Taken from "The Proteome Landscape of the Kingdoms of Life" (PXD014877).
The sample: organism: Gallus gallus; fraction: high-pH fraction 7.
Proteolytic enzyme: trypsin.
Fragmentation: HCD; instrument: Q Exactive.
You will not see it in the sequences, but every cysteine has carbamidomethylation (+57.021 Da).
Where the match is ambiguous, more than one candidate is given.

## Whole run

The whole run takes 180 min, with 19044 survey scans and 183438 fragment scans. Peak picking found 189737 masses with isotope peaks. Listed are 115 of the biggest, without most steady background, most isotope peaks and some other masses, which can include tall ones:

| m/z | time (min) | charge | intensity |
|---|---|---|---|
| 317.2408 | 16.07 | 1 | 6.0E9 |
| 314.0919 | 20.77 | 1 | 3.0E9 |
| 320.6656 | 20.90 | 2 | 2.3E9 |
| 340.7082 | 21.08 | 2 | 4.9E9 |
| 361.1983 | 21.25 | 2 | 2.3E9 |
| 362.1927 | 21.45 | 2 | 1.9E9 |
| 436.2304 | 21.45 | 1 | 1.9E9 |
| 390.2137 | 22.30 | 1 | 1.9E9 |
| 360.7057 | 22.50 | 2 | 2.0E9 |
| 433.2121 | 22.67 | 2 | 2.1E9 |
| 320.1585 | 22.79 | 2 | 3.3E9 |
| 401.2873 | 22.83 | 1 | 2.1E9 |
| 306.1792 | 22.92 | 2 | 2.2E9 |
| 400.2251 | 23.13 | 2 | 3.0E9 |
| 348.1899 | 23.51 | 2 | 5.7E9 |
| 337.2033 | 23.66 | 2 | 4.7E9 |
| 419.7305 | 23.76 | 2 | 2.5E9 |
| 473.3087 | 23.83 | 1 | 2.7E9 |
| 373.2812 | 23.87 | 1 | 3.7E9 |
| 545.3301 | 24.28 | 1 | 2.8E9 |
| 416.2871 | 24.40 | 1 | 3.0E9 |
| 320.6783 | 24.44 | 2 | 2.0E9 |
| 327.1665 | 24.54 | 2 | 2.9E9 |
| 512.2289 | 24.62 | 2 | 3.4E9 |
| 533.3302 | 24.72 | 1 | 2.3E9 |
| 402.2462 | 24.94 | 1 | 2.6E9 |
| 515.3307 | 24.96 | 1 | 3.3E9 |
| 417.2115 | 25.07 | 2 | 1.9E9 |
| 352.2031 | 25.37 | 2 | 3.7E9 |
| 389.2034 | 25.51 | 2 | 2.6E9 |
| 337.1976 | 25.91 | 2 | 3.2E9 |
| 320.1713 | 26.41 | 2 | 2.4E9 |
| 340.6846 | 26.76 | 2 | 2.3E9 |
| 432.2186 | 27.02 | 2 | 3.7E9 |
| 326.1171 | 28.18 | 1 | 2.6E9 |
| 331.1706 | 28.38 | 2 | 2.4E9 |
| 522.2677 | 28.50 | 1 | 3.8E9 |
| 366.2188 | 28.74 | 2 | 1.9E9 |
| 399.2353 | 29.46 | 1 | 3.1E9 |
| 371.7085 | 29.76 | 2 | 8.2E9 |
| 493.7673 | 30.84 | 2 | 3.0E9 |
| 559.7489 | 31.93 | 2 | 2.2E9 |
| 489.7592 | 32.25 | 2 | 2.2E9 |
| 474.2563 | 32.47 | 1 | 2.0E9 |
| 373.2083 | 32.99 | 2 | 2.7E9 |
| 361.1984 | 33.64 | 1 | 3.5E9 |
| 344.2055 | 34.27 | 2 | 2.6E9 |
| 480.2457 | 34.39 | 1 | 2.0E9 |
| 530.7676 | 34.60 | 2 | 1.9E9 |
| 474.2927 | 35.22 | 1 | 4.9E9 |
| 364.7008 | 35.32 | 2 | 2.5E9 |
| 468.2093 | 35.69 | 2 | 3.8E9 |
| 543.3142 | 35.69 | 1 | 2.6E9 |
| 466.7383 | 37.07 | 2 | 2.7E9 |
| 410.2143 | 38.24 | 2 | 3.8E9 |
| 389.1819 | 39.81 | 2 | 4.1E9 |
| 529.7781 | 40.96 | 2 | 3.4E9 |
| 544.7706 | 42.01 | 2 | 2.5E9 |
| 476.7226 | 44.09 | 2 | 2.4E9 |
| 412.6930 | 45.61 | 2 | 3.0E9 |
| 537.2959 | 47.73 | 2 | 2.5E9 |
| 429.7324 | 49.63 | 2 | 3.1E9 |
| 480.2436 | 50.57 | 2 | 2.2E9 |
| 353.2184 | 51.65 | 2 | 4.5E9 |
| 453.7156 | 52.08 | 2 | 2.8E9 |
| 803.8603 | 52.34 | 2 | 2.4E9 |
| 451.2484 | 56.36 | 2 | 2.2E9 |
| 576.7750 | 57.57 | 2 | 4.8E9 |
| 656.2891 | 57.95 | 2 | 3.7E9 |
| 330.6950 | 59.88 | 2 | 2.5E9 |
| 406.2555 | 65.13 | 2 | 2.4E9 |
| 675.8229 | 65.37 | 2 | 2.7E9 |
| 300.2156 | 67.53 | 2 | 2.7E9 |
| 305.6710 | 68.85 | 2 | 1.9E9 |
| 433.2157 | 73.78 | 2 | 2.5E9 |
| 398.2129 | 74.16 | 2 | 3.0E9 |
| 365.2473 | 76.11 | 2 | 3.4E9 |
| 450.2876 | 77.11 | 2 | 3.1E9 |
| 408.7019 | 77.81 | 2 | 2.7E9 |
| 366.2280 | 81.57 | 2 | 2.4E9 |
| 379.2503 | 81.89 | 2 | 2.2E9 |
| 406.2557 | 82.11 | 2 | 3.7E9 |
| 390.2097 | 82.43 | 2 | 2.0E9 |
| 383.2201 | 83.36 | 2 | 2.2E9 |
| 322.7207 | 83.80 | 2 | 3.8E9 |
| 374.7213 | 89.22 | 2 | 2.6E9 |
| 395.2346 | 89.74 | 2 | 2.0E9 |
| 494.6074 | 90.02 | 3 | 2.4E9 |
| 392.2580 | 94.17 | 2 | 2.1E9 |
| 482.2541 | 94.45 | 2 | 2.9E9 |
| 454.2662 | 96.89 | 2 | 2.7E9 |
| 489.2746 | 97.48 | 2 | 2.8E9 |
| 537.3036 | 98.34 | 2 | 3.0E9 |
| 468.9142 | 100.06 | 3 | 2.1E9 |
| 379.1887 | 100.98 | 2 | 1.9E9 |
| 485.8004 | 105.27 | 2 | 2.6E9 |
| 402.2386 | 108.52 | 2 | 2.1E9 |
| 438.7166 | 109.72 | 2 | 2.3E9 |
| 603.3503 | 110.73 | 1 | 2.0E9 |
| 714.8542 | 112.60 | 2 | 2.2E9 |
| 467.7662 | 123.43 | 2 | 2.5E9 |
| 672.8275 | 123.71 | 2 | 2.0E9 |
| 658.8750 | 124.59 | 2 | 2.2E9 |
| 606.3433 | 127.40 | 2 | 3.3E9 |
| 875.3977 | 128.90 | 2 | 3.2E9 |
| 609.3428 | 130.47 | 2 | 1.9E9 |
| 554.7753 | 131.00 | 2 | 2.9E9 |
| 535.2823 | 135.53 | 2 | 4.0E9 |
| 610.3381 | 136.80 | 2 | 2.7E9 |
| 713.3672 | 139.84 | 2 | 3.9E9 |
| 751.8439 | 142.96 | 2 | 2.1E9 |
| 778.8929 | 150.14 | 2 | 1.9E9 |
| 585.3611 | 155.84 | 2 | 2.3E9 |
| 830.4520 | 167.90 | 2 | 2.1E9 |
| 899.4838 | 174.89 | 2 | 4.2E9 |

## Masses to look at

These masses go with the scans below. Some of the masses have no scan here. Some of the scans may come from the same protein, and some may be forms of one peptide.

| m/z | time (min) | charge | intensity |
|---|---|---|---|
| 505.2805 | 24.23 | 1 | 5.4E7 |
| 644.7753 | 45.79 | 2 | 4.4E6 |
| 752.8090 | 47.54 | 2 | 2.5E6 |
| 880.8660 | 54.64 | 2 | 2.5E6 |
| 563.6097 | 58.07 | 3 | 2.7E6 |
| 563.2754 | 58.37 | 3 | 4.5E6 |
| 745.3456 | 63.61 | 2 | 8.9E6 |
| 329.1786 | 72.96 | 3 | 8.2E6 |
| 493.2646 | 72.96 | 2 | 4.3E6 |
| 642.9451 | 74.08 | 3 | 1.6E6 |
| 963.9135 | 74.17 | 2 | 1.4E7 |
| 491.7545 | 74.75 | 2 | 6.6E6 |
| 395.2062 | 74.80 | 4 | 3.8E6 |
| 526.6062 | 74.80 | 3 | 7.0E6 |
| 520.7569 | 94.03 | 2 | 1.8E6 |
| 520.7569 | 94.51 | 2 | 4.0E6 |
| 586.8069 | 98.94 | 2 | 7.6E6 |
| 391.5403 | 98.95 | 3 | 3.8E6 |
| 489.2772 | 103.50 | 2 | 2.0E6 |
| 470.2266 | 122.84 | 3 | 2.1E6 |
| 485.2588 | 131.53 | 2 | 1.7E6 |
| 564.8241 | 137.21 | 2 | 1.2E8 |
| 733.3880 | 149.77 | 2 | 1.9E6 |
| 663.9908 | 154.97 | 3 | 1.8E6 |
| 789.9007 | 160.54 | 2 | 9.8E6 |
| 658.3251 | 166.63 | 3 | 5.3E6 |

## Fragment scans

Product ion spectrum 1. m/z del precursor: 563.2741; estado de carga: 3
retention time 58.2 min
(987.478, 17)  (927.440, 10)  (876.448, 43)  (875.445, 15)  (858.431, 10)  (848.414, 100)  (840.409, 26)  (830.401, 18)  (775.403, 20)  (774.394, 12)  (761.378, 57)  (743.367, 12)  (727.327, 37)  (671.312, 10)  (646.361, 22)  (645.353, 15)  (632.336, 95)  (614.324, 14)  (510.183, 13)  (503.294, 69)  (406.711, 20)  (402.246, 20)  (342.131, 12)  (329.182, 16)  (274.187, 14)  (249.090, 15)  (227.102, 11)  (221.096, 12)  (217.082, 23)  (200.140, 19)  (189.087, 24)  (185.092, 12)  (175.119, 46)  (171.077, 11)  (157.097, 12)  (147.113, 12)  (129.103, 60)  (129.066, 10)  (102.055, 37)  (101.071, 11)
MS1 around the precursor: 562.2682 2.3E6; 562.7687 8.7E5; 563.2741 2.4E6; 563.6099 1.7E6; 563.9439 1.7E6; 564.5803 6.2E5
Putative peptide: AKEPEDGLSEETQVR - 99%
Protein: a variant or close relative of DNA-dependent protein kinase catalytic subunit (PRKDC, Q8QGX4)
Matched peaks: 101.071 immonium Q | 102.055 immonium E | 175.119 y1 | 189.087 int(SE-CO) | 200.140 b2 | 217.082 int(SE) | 227.102 int(EP) | 274.187 y2 | 329.182 b3 | 342.131 int(PED) | 402.246 y3 | 503.294 y4 | 614.324 y5-H2O | 632.336 y5 | 671.312 y12-H2O++ | 727.327 b7 | 743.367 y6-H2O | 761.378 y6 | 830.401 y7-H2O | 840.409 b8 | 848.414 y7 | 927.440 b9

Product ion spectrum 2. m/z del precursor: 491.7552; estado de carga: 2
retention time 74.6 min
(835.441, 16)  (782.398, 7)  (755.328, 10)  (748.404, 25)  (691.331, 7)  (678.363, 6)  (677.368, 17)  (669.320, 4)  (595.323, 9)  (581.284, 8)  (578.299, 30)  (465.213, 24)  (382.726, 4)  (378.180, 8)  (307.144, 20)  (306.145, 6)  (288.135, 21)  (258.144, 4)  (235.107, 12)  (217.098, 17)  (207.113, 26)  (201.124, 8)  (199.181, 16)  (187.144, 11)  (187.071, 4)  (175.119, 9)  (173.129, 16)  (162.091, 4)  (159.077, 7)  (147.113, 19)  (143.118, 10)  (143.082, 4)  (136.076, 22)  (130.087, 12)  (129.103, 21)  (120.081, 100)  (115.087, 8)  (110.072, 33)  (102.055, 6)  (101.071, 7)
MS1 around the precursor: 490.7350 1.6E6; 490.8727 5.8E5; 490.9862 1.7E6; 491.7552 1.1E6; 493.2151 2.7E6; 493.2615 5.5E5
Putative peptide: FSAVLSACK - 99%
Protein: DNA-dependent protein kinase catalytic subunit (PRKDC, Q8QGX4)
Matched peaks: 120.081 immonium F | 129.103 y1-H2O | 130.087 y1-NH3 | 147.113 y1 | 159.077 int(SA) | 173.129 int(LS-CO) | 201.124 int(LS) | 207.113 a2 | 217.098 b2-H2O | 235.107 b2 | 258.144 int(SAV) | 288.135 b3-H2O | 306.145 b3 | 307.144 y2 | 378.180 y3 | 465.213 y4 | 578.299 y5 | 677.368 y6 | 748.404 y7 | 835.441 y8

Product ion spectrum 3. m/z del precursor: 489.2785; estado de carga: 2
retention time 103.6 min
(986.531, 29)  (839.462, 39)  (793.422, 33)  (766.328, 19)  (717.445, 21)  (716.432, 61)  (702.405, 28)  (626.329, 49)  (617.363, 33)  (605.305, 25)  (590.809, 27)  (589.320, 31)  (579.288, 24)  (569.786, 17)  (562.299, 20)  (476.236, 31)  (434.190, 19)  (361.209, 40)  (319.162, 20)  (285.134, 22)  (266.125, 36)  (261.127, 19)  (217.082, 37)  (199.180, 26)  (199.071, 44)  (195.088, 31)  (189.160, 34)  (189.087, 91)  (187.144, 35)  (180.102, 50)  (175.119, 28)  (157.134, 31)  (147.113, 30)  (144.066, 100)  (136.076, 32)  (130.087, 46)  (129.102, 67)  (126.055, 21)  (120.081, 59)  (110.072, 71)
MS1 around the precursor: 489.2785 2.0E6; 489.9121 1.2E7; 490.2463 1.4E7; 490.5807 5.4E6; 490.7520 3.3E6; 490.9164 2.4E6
Putative peptide: IM[Oxidation]VLESLR picked at isotope +1 - 50%
Protein: DNA-dependent protein kinase catalytic subunit (PRKDC, Q8QGX4), if the peptide is right
Matched peaks: 175.119 y1 | 261.127 b2 | 617.363 y5 | 716.432 y6

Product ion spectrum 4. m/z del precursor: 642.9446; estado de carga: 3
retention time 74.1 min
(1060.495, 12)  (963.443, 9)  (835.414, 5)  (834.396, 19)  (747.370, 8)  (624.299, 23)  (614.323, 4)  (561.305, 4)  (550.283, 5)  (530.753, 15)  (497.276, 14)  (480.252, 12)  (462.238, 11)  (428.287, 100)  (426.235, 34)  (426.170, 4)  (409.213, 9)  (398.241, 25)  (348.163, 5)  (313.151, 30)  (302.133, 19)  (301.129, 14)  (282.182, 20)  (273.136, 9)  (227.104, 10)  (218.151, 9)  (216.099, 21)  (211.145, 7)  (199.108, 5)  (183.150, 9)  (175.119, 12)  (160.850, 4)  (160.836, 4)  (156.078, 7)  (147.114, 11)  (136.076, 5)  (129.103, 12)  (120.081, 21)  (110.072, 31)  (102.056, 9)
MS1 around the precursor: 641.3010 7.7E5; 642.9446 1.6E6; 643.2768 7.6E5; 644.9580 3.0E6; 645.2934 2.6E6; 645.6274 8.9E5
Putative peptide: ETSGSEEFPESGEVDTAR - 90%
Protein: DNA-dependent protein kinase catalytic subunit (PRKDC, Q8QGX4)
Matched peaks: 102.056 a1 | 120.081 immonium F | 175.119 y1 | 462.238 y4 | 530.753 y10++ | 561.305 y5 | 747.370 y7 | 834.396 y8 | 963.443 y9 | 1060.495 y10

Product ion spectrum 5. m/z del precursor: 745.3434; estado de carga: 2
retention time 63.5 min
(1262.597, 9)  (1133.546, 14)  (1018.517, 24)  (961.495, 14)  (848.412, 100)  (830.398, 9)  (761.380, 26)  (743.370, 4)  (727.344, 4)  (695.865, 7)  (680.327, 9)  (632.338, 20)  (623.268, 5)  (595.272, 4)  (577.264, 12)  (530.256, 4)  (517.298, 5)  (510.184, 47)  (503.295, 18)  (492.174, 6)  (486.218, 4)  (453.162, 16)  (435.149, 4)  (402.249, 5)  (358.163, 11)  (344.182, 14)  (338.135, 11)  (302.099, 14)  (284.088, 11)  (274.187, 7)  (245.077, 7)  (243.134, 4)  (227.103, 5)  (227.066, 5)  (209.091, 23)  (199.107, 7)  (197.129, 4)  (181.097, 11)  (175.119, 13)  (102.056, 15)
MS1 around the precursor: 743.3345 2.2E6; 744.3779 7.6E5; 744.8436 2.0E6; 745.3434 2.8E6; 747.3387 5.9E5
Putative peptide: EPEDGLSEETQVR picked at isotope +1 - 99%
Protein: a variant or close relative of DNA-dependent protein kinase catalytic subunit (PRKDC, Q8QGX4)
Matched peaks: 102.056 a1 | 175.119 y1 | 199.107 a2 | 209.091 b2-H2O | 227.066 int(ED-H2O) | 227.103 b2 | 245.077 int(ED) | 274.187 y2 | 284.088 int(EDG-H2O) | 302.099 int(EDG) | 338.135 b3-H2O | 402.249 y3 | 453.162 b4-H2O | 503.295 y4 | 510.184 b5-H2O | 623.268 b6-H2O | 632.338 y5 | 680.327 y12++ | 743.370 y6-H2O | 761.380 y6 | 830.398 y7-H2O | 848.412 y7 | 961.495 y8 | 1018.517 y9 | 1133.546 y10 | 1262.597 y11

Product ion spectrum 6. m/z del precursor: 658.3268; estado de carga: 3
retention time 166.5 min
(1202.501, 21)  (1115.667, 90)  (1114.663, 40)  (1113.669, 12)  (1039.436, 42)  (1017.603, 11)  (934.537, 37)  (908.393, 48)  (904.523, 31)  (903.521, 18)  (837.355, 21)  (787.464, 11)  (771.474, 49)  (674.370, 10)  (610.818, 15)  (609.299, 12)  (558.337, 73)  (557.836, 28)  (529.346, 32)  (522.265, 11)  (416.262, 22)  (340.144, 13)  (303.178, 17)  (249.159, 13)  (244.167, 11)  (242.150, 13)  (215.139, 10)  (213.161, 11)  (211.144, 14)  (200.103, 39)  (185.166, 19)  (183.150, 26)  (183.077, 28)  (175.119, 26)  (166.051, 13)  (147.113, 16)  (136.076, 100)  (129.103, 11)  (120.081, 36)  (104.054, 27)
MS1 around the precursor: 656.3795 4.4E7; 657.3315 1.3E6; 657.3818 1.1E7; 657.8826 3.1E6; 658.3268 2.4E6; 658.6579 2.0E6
Putative peptide: AMHPADVDAMYIELLQR - 99%
Protein: DNA-dependent protein kinase catalytic subunit (PRKDC, Q8QGX4)
Matched peaks: 104.054 immonium M | 136.076 immonium Y | 175.119 y1 | 242.150 int(LQ) | 303.178 y2 | 340.144 b3 | 416.262 y3 | 529.346 y4 | 771.474 y6 | 837.355 b8 | 908.393 b9 | 934.537 y7 | 1039.436 b10 | 1202.501 b11

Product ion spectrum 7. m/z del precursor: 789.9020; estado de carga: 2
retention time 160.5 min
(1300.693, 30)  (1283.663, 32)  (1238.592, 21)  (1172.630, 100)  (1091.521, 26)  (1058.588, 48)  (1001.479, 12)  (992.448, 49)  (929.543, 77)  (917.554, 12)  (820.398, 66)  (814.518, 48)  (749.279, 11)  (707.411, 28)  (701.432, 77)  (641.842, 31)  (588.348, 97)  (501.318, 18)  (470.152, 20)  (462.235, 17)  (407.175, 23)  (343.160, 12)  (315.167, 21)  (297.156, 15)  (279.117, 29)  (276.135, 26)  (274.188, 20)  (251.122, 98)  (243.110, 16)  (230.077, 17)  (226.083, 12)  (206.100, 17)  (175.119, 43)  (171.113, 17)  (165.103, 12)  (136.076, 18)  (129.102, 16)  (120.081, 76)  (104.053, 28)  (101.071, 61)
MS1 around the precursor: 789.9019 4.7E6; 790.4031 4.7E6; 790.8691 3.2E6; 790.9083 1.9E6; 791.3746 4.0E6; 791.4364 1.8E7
Putative peptide: MFQNEDLLSNIVR - 99%
Protein: DNA-dependent protein kinase catalytic subunit (PRKDC, Q8QGX4)
Matched peaks: 101.071 immonium Q | 104.053 immonium M | 120.081 immonium F | 175.119 y1 | 243.110 int(QN) | 251.122 a2 | 274.188 y2 | 276.135 int(FQ) | 279.117 b2 | 297.156 int(LSN-H2O) | 315.167 int(LSN) | 407.175 b3 | 501.318 y4 | 588.348 y5 | 641.842 y11-H2O++ | 701.432 y6 | 814.518 y7 | 929.543 y8 | 1058.588 y9 | 1172.630 y10 | 1283.663 y11-NH3 | 1300.693 y11

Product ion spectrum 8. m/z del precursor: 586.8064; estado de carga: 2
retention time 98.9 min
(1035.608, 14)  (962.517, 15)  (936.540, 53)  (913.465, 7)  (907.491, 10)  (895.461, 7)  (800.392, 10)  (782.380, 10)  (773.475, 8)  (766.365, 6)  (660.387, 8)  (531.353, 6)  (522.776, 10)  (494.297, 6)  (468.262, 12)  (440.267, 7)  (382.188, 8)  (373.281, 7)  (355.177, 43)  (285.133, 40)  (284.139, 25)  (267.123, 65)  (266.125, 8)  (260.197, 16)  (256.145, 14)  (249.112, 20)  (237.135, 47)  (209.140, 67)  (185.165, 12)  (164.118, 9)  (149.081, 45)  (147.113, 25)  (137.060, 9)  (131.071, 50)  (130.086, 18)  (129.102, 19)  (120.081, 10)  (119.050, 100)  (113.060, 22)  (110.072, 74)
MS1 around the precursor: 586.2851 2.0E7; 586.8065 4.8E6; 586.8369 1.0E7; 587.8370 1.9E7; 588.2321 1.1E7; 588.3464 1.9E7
Putative peptide: AGHNALDSFLK - 99%
Protein: DNA-dependent protein kinase catalytic subunit (PRKDC, Q8QGX4)
Matched peaks: 110.072 immonium H | 120.081 immonium F | 129.102 y1-H2O | 130.086 y1-NH3 | 147.113 y1 | 260.197 y2 | 266.125 b3 | 494.297 y4 | 522.776 y9++ | 907.491 y8

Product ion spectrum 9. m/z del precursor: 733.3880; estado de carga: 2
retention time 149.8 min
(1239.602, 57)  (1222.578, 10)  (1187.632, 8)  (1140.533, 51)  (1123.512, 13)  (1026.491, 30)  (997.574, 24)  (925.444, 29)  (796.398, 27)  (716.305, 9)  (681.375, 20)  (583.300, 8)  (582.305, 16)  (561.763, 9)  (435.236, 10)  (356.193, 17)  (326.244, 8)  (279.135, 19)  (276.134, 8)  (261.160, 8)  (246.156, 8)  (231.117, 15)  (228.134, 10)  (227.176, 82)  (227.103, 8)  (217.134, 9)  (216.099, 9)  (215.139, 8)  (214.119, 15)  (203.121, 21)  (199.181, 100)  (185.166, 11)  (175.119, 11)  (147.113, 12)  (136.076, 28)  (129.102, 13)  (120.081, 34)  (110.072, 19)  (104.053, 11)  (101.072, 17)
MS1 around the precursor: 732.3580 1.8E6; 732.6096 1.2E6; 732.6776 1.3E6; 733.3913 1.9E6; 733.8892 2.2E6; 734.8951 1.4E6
Putative peptide: LIVNTEDVFRPY - 99%
Protein: DNA-dependent protein kinase catalytic subunit (PRKDC, Q8QGX4)
Matched peaks: 120.081 immonium F | 136.076 immonium Y | 199.181 a2 | 214.119 int(VN) | 216.099 int(NT) | 227.176 b2 | 279.135 y2 | 326.244 b3 | 435.236 y3 | 561.763 y9-H2O++ | 582.305 y4 | 681.375 y5 | 796.398 y6 | 925.444 y7 | 1026.491 y8 | 1123.512 y9-NH3 | 1140.533 y9 | 1222.578 y10-NH3 | 1239.602 y10

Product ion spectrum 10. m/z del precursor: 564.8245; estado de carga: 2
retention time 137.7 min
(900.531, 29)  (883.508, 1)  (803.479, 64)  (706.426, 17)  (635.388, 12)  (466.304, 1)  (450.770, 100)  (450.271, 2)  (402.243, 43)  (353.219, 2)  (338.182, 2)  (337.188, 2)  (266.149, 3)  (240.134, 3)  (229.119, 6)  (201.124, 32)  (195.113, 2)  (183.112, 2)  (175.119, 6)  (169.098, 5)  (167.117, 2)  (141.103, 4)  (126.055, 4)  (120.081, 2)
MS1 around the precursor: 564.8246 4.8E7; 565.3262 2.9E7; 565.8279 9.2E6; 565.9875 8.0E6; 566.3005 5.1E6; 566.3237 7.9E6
Putative peptide: not identified

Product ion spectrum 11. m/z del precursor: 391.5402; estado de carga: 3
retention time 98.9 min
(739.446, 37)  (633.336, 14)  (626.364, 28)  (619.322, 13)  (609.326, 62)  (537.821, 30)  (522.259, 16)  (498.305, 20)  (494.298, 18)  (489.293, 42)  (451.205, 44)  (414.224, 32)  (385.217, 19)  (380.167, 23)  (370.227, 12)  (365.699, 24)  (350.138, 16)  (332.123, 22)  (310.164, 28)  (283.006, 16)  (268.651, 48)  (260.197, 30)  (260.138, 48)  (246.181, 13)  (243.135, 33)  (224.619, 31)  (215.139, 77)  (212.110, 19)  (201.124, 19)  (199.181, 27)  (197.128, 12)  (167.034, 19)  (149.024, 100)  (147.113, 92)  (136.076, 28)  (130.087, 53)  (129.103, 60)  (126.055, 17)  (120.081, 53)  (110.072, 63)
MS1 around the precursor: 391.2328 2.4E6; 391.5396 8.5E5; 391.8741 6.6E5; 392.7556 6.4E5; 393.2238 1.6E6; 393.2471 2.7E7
The same neutral mass as scan 8, in a different charge state and at about the same time. The peaks in common include scan 8's y1, y2 and y4.
Putative peptide: AGHNALDSFLK - 99%
Protein: DNA-dependent protein kinase catalytic subunit (PRKDC, Q8QGX4)
Matched peaks: 110.072 immonium H | 120.081 immonium F | 129.103 y1-H2O | 130.087 y1-NH3 | 147.113 y1 | 260.197 y2 | 332.123 int(DSF-H2O) | 350.138 int(DSF) | 380.167 b4 | 451.205 b5 | 494.298 y4 | 609.326 y5

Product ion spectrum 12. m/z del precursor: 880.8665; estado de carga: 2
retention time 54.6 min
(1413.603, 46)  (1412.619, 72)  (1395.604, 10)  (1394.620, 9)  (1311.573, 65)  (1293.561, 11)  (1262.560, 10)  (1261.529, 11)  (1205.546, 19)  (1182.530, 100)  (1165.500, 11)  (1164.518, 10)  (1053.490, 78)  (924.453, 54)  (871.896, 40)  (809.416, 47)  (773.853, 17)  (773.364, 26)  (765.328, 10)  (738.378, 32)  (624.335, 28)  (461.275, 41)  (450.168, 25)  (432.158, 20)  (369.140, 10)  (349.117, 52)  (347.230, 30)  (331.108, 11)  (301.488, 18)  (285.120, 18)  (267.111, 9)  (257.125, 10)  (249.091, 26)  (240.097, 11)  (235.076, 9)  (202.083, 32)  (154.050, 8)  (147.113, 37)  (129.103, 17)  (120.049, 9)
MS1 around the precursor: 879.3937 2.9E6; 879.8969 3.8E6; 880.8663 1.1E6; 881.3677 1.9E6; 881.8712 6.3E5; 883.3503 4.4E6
Putative peptide: NSM[Oxidation]TEEEDANYNSLK - 99%
Protein: DNA-dependent protein kinase catalytic subunit (PRKDC, Q8QGX4)
Matched peaks: 129.103 y1-H2O | 147.113 y1 | 202.083 b2 | 235.076 int(SM[Oxidation]) | 249.091 int(M[Oxidation]T) | 285.120 b3-CH4SO | 331.108 b3-H2O | 347.230 y3 | 349.117 b3 | 432.158 b4-H2O | 450.168 b4 | 461.275 y4 | 624.335 y5 | 738.378 y6 | 809.416 y7 | 924.453 y8 | 1053.490 y9 | 1164.518 y10-H2O | 1165.500 y10-NH3 | 1182.530 y10 | 1293.561 y11-H2O | 1311.573 y11 | 1394.620 y12-H2O | 1395.604 y12-NH3 | 1412.619 y12

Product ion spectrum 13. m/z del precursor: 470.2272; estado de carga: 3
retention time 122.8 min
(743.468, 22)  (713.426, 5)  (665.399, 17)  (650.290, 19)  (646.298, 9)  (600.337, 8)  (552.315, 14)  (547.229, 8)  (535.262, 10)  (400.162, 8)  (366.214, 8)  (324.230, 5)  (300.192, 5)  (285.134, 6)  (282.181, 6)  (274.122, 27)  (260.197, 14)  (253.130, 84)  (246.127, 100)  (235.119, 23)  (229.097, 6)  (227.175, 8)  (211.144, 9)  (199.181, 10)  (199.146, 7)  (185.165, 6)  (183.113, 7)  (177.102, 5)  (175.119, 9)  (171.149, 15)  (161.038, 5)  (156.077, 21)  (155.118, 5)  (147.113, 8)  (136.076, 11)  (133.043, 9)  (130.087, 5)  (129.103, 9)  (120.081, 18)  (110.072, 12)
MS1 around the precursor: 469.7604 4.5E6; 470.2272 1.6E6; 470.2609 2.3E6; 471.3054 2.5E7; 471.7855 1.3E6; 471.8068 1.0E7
Putative peptide: FHDFVIDSSWR - 99%
Protein: DNA-dependent protein kinase catalytic subunit (PRKDC, Q8QGX4)
Matched peaks: 110.072 immonium H | 120.081 immonium F | 175.119 y1 | 274.122 b4++ | 285.134 b2 | 400.162 b3 | 535.262 y4 | 547.229 b4 | 646.298 b5 | 650.290 y5

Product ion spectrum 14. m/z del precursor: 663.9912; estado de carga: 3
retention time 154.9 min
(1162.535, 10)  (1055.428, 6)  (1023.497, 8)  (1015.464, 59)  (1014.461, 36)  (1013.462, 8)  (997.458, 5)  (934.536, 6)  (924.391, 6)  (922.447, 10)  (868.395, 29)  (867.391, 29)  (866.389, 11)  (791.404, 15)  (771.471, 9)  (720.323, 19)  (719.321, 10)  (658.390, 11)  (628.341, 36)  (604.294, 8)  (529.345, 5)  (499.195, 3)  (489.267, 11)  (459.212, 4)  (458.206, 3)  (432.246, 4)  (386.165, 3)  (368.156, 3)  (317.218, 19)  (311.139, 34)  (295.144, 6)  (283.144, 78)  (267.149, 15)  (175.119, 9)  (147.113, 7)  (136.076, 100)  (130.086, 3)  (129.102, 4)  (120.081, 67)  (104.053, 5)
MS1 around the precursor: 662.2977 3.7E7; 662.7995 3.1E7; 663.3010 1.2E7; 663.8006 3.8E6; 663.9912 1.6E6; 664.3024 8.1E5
Putative peptide: AM[Oxidation]HPADVDAMYIELLQR picked at isotope +1 - 80%; alternatively AMHPADVDAM[Oxidation]YIELLQR picked at isotope +1 - 10%
Localization is not certain.
Protein: DNA-dependent protein kinase catalytic subunit (PRKDC, Q8QGX4)
Matched peaks, assuming the first: 104.053 immonium M | 136.076 immonium Y | 175.119 y1 | 529.345 y4 | 658.390 y5 | 771.471 y6 | 924.391 b9 | 934.536 y7 | 1055.428 b10

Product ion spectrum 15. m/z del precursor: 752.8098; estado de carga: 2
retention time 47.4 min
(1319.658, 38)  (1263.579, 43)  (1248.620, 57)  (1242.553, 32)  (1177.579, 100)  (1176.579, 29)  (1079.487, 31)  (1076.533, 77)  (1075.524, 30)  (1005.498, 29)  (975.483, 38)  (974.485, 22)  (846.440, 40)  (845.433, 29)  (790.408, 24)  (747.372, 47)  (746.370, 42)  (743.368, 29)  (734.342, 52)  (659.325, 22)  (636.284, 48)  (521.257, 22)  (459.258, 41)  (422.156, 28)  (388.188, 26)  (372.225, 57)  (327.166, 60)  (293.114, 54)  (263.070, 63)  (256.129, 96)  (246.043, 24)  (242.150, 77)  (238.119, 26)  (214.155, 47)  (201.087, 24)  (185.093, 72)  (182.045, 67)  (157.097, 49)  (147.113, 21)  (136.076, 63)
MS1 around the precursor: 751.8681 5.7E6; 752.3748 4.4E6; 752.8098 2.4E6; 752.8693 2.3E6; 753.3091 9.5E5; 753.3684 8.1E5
Putative peptide: DM[Oxidation]YNDTLN[Deamidated]GSTEK - 85%
Protein: KH domain-containing RNA-binding protein QKI (QKI, Q9YH18)
Matched peaks: 136.076 immonium Y | 147.113 y1 | 263.070 b2 | 521.257 y5 | 636.284 y6 | 1079.487 y10 | 1242.553 y11

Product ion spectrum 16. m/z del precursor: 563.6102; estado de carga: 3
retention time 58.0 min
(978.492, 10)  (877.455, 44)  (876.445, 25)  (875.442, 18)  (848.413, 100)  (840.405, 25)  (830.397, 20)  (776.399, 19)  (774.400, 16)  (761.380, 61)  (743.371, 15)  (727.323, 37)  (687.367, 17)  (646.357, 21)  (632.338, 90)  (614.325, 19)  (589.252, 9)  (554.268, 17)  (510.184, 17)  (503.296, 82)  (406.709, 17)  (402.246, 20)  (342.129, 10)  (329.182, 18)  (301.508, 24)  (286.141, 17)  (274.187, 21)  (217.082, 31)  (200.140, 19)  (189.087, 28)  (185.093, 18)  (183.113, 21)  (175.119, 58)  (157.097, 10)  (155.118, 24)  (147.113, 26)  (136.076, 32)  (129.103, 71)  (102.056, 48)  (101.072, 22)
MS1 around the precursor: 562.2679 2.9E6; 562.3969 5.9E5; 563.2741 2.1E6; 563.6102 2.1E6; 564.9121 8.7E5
Putative peptide: AKEPEDGLSEETQVR picked at isotope +1 - 99%
Protein: a variant or close relative of DNA-dependent protein kinase catalytic subunit (PRKDC, Q8QGX4)
Matched peaks: 101.072 immonium Q | 102.056 immonium E | 175.119 y1 | 183.113 b2-NH3 | 189.087 int(SE-CO) | 200.140 b2 | 217.082 int(SE) | 274.187 y2 | 286.141 int(DGL) | 329.182 b3 | 342.129 int(PED) | 402.246 y3 | 503.296 y4 | 614.325 y5-H2O | 632.338 y5 | 727.323 b7 | 743.371 y6-H2O | 761.380 y6 | 830.397 y7-H2O | 840.405 b8 | 848.413 y7

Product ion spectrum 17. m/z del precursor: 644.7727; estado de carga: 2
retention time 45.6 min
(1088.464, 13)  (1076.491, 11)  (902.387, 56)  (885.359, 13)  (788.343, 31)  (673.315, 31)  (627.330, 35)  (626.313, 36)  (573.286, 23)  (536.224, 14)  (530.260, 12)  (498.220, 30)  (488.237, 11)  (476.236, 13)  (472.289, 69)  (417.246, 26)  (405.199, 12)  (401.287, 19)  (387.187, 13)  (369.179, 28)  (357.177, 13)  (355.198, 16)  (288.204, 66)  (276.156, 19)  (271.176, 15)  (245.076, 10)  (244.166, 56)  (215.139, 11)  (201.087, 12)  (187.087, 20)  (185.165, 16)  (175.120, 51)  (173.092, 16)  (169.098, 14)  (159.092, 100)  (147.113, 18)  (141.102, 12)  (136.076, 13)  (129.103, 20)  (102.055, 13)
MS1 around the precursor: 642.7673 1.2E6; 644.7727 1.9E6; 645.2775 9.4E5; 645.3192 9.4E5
Putative peptide: EAWNDGQDEPK - 99%
Protein: DNA-dependent protein kinase catalytic subunit (PRKDC, Q8QGX4)
Matched peaks: 102.055 a1 | 129.103 y1-H2O | 147.113 y1 | 159.092 immonium W | 173.092 a2 | 201.087 b2 | 244.166 y2 | 355.198 y3-H2O | 488.237 y4 | 536.224 y9-NH3++ | 673.315 y6 | 788.343 y7 | 885.359 y8-NH3 | 902.387 y8 | 1088.464 y9

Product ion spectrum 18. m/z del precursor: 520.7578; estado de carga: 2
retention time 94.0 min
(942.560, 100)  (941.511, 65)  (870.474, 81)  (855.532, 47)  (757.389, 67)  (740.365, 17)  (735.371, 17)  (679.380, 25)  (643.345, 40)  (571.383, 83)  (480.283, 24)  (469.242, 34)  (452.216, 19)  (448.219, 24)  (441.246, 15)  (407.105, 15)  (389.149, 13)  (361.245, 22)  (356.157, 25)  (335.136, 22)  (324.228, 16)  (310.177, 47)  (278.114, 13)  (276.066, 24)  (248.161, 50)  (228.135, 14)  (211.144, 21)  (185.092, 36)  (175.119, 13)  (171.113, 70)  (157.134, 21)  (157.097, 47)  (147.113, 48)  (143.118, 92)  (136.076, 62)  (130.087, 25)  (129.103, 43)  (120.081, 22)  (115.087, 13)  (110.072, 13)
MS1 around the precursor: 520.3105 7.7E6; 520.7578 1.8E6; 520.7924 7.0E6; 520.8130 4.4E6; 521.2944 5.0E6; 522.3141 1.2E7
Putative peptide: AAYSDWLSK - 55%
Protein: DNA-dependent protein kinase catalytic subunit (PRKDC, Q8QGX4), if the peptide is right
Matched peaks: 115.087 a2 | 129.103 y1-H2O | 130.087 y1-NH3 | 136.076 immonium Y | 147.113 y1 | 735.371 y6

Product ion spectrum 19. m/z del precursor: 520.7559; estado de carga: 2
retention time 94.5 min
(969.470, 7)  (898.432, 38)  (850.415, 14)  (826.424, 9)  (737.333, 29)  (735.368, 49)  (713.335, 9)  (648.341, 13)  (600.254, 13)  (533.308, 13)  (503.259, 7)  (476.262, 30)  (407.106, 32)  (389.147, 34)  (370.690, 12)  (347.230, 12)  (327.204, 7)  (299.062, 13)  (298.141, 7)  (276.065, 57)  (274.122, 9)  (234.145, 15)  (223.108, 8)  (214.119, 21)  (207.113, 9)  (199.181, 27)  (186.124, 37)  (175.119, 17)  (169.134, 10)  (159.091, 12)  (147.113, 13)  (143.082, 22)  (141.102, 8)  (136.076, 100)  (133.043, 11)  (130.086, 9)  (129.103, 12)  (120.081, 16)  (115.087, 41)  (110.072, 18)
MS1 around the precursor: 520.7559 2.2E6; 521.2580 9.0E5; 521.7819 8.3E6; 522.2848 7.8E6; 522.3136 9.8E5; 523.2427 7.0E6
Putative peptide: AAYSDWLSK - 99%
Protein: DNA-dependent protein kinase catalytic subunit (PRKDC, Q8QGX4)
Matched peaks: 115.087 a2 | 129.103 y1-H2O | 130.086 y1-NH3 | 136.076 immonium Y | 143.082 b2 | 147.113 y1 | 159.091 immonium W | 234.145 y2 | 347.230 y3 | 389.147 int(SDW) | 533.308 y4 | 648.341 y5 | 735.368 y6 | 898.432 y7 | 969.470 y8

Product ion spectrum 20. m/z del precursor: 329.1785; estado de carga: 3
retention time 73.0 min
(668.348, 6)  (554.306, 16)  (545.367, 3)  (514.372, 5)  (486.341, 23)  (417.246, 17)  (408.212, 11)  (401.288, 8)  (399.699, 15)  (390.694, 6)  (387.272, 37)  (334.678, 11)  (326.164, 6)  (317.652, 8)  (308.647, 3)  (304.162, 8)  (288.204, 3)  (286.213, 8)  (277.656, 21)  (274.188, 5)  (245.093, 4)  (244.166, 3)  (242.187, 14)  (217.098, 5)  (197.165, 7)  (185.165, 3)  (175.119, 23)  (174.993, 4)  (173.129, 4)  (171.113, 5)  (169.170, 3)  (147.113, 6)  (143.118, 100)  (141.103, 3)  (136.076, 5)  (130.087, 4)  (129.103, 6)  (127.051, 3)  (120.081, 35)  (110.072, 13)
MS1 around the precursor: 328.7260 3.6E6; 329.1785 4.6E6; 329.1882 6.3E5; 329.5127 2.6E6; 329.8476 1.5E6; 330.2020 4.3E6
Putative peptide: GIFNHLER - 99%
Protein: KH domain-containing RNA-binding protein QKI (QKI, Q9YH18) (or a close relative)
Matched peaks: 110.072 immonium H | 120.081 immonium F | 143.118 a2 | 171.113 b2 | 175.119 y1 | 277.656 y4++ | 304.162 y2 | 326.164 y5-NH3++ | 334.678 y5++ | 399.699 y6-NH3++ | 408.212 y6++ | 417.246 y3 | 554.306 y4 | 668.348 y5

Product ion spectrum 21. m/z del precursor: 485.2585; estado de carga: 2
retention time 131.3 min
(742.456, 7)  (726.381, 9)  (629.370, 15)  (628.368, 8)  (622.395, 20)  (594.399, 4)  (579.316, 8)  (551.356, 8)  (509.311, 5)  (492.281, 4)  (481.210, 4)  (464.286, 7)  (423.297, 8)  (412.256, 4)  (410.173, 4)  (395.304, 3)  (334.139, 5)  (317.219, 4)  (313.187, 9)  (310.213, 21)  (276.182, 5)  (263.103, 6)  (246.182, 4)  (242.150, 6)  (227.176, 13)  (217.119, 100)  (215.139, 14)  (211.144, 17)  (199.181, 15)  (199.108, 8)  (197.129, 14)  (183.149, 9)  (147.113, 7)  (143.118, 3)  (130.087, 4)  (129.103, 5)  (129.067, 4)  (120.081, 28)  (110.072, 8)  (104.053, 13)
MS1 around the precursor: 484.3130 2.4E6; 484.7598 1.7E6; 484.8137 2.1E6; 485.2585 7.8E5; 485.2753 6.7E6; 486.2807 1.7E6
Putative peptide: EIFDFAVK picked at isotope +1 - 95%
Protein: DNA-dependent protein kinase catalytic subunit (PRKDC, Q8QGX4)
Matched peaks: 120.081 immonium F | 129.103 y1-H2O | 130.087 y1-NH3 | 147.113 y1 | 215.139 a2 | 246.182 y2 | 317.219 y3 | 464.286 y4 | 579.316 y5 | 726.381 y6

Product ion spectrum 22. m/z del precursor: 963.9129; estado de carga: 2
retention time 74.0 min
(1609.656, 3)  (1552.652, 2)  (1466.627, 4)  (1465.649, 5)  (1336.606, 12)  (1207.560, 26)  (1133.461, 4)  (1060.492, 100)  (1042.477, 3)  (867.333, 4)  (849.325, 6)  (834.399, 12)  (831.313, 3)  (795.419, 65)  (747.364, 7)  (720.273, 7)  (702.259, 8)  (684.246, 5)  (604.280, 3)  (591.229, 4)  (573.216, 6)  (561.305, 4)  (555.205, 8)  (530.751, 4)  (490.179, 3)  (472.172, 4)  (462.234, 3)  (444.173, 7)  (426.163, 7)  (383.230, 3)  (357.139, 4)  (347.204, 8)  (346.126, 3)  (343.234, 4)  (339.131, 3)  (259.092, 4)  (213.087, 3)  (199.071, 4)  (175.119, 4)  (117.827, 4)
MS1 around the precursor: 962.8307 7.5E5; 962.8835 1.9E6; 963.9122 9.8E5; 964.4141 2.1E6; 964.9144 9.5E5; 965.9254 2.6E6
Same neutral mass as scan 4, in a different charge state and at about the same time. Shared peaks include that scan's y1, y4, y5, y7, y8, y10 and y10++.
Putative peptide: ETSGSEEFPESGEVDTAR - 99%
Protein: DNA-dependent protein kinase catalytic subunit (PRKDC, Q8QGX4)
Matched peaks: 175.119 y1 | 213.087 b2-H2O | 259.092 int(EE) | 346.126 int(SEE) | 347.204 y3 | 357.139 b4-H2O | 444.173 b5-H2O | 462.234 y4 | 530.751 y10++ | 561.305 y5 | 573.216 b6-H2O | 591.229 b6 | 604.280 y11++ | 702.259 b7-H2O | 720.273 b7 | 747.364 y7 | 834.399 y8 | 849.325 b8-H2O | 867.333 b8 | 1042.477 y10-H2O | 1060.492 y10 | 1207.560 y11 | 1336.606 y12 | 1465.649 y13

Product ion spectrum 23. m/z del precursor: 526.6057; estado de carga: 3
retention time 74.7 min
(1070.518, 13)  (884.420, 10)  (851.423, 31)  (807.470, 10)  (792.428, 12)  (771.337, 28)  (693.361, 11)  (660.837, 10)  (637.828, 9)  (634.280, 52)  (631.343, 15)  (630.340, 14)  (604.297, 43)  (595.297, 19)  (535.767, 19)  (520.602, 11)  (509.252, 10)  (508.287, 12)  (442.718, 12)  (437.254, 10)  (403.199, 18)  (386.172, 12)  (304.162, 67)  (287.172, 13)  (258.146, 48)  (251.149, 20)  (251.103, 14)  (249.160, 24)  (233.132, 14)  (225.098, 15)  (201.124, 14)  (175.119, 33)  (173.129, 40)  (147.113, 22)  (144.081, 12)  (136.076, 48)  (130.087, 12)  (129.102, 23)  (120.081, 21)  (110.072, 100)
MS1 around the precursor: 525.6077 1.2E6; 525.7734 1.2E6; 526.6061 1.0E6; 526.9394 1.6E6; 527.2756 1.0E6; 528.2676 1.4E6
Putative peptide: SGLLHSVLHSQDER - 99%
Protein: DNA-dependent protein kinase catalytic subunit (PRKDC, Q8QGX4)
Matched peaks: 110.072 immonium H | 175.119 y1 | 225.098 int(HS) | 251.149 int(LH) | 258.146 b3 | 304.162 y2 | 386.172 y6++ | 437.254 int(LHSV) | 442.718 y7++ | 508.287 b5 | 520.602 precursor-H2O+++ | 535.767 y9++ | 595.297 y10-H2O++ | 604.297 y10++ | 634.280 y5 | 637.828 b12++ | 660.837 y11++ | 771.337 y6 | 807.470 b8 | 884.420 y7 | 1070.518 y9

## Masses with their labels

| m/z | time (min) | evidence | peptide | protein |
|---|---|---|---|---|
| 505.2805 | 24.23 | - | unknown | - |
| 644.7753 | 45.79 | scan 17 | EAWNDGQDEPK | PRKDC |
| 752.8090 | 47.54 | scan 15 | DM[Oxidation]YNDTLN[Deamidated]GSTEK | QKI |
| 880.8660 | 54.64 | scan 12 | NSM[Oxidation]TEEEDANYNSLK | PRKDC |
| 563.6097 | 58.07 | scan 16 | AKEPEDGLSEETQVR picked at isotope +1 | a variant or close relative of PRKDC |
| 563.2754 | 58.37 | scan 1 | AKEPEDGLSEETQVR | a variant or close relative of PRKDC |
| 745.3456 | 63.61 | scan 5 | EPEDGLSEETQVR picked at isotope +1 | a variant or close relative of PRKDC |
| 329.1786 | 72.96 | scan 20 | GIFNHLER | QKI (or a close relative) |
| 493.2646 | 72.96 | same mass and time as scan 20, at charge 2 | GIFNHLER | QKI (or a close relative) |
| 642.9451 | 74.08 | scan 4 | ETSGSEEFPESGEVDTAR | PRKDC |
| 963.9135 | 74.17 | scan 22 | ETSGSEEFPESGEVDTAR | PRKDC |
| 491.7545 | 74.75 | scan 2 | FSAVLSACK | PRKDC |
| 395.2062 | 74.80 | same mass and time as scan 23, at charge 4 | SGLLHSVLHSQDER | PRKDC |
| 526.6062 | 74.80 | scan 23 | SGLLHSVLHSQDER | PRKDC |
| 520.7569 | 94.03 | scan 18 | AAYSDWLSK (uncertain) | PRKDC, if the peptide is right |
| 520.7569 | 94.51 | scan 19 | AAYSDWLSK | PRKDC |
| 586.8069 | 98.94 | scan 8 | AGHNALDSFLK | PRKDC |
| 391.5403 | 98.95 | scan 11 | AGHNALDSFLK | PRKDC |
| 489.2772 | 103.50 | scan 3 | IM[Oxidation]VLESLR picked at isotope +1 (uncertain) | PRKDC, if the peptide is right |
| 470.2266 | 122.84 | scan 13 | FHDFVIDSSWR | PRKDC |
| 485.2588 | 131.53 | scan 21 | EIFDFAVK picked at isotope +1 | PRKDC |
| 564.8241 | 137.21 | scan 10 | unknown | - |
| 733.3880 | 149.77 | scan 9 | LIVNTEDVFRPY | PRKDC |
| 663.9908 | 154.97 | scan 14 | AM[Oxidation]HPADVDAMYIELLQR picked at isotope +1 (site uncertain) | PRKDC |
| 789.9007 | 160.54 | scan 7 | MFQNEDLLSNIVR | PRKDC |
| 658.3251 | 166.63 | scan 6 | AMHPADVDAMYIELLQR | PRKDC |

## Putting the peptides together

- Scans 1, 2, 4, 5, 6, 7, 8, 9, 11, 12, 13, 14, 16, 17, 19, 21, 22 and 23: 14 peptides of DNA-dependent protein kinase catalytic subunit (PRKDC, Q8QGX4) or of its close relatives. Scans 3 and 18 may belong here too.
- Scans 15 and 20: 2 peptides of KH domain-containing RNA-binding protein QKI (QKI, Q9YH18). These scans cover residues 36-43 and 55-67 of its 340 residues. 1 of the peptides could also come from a close relative.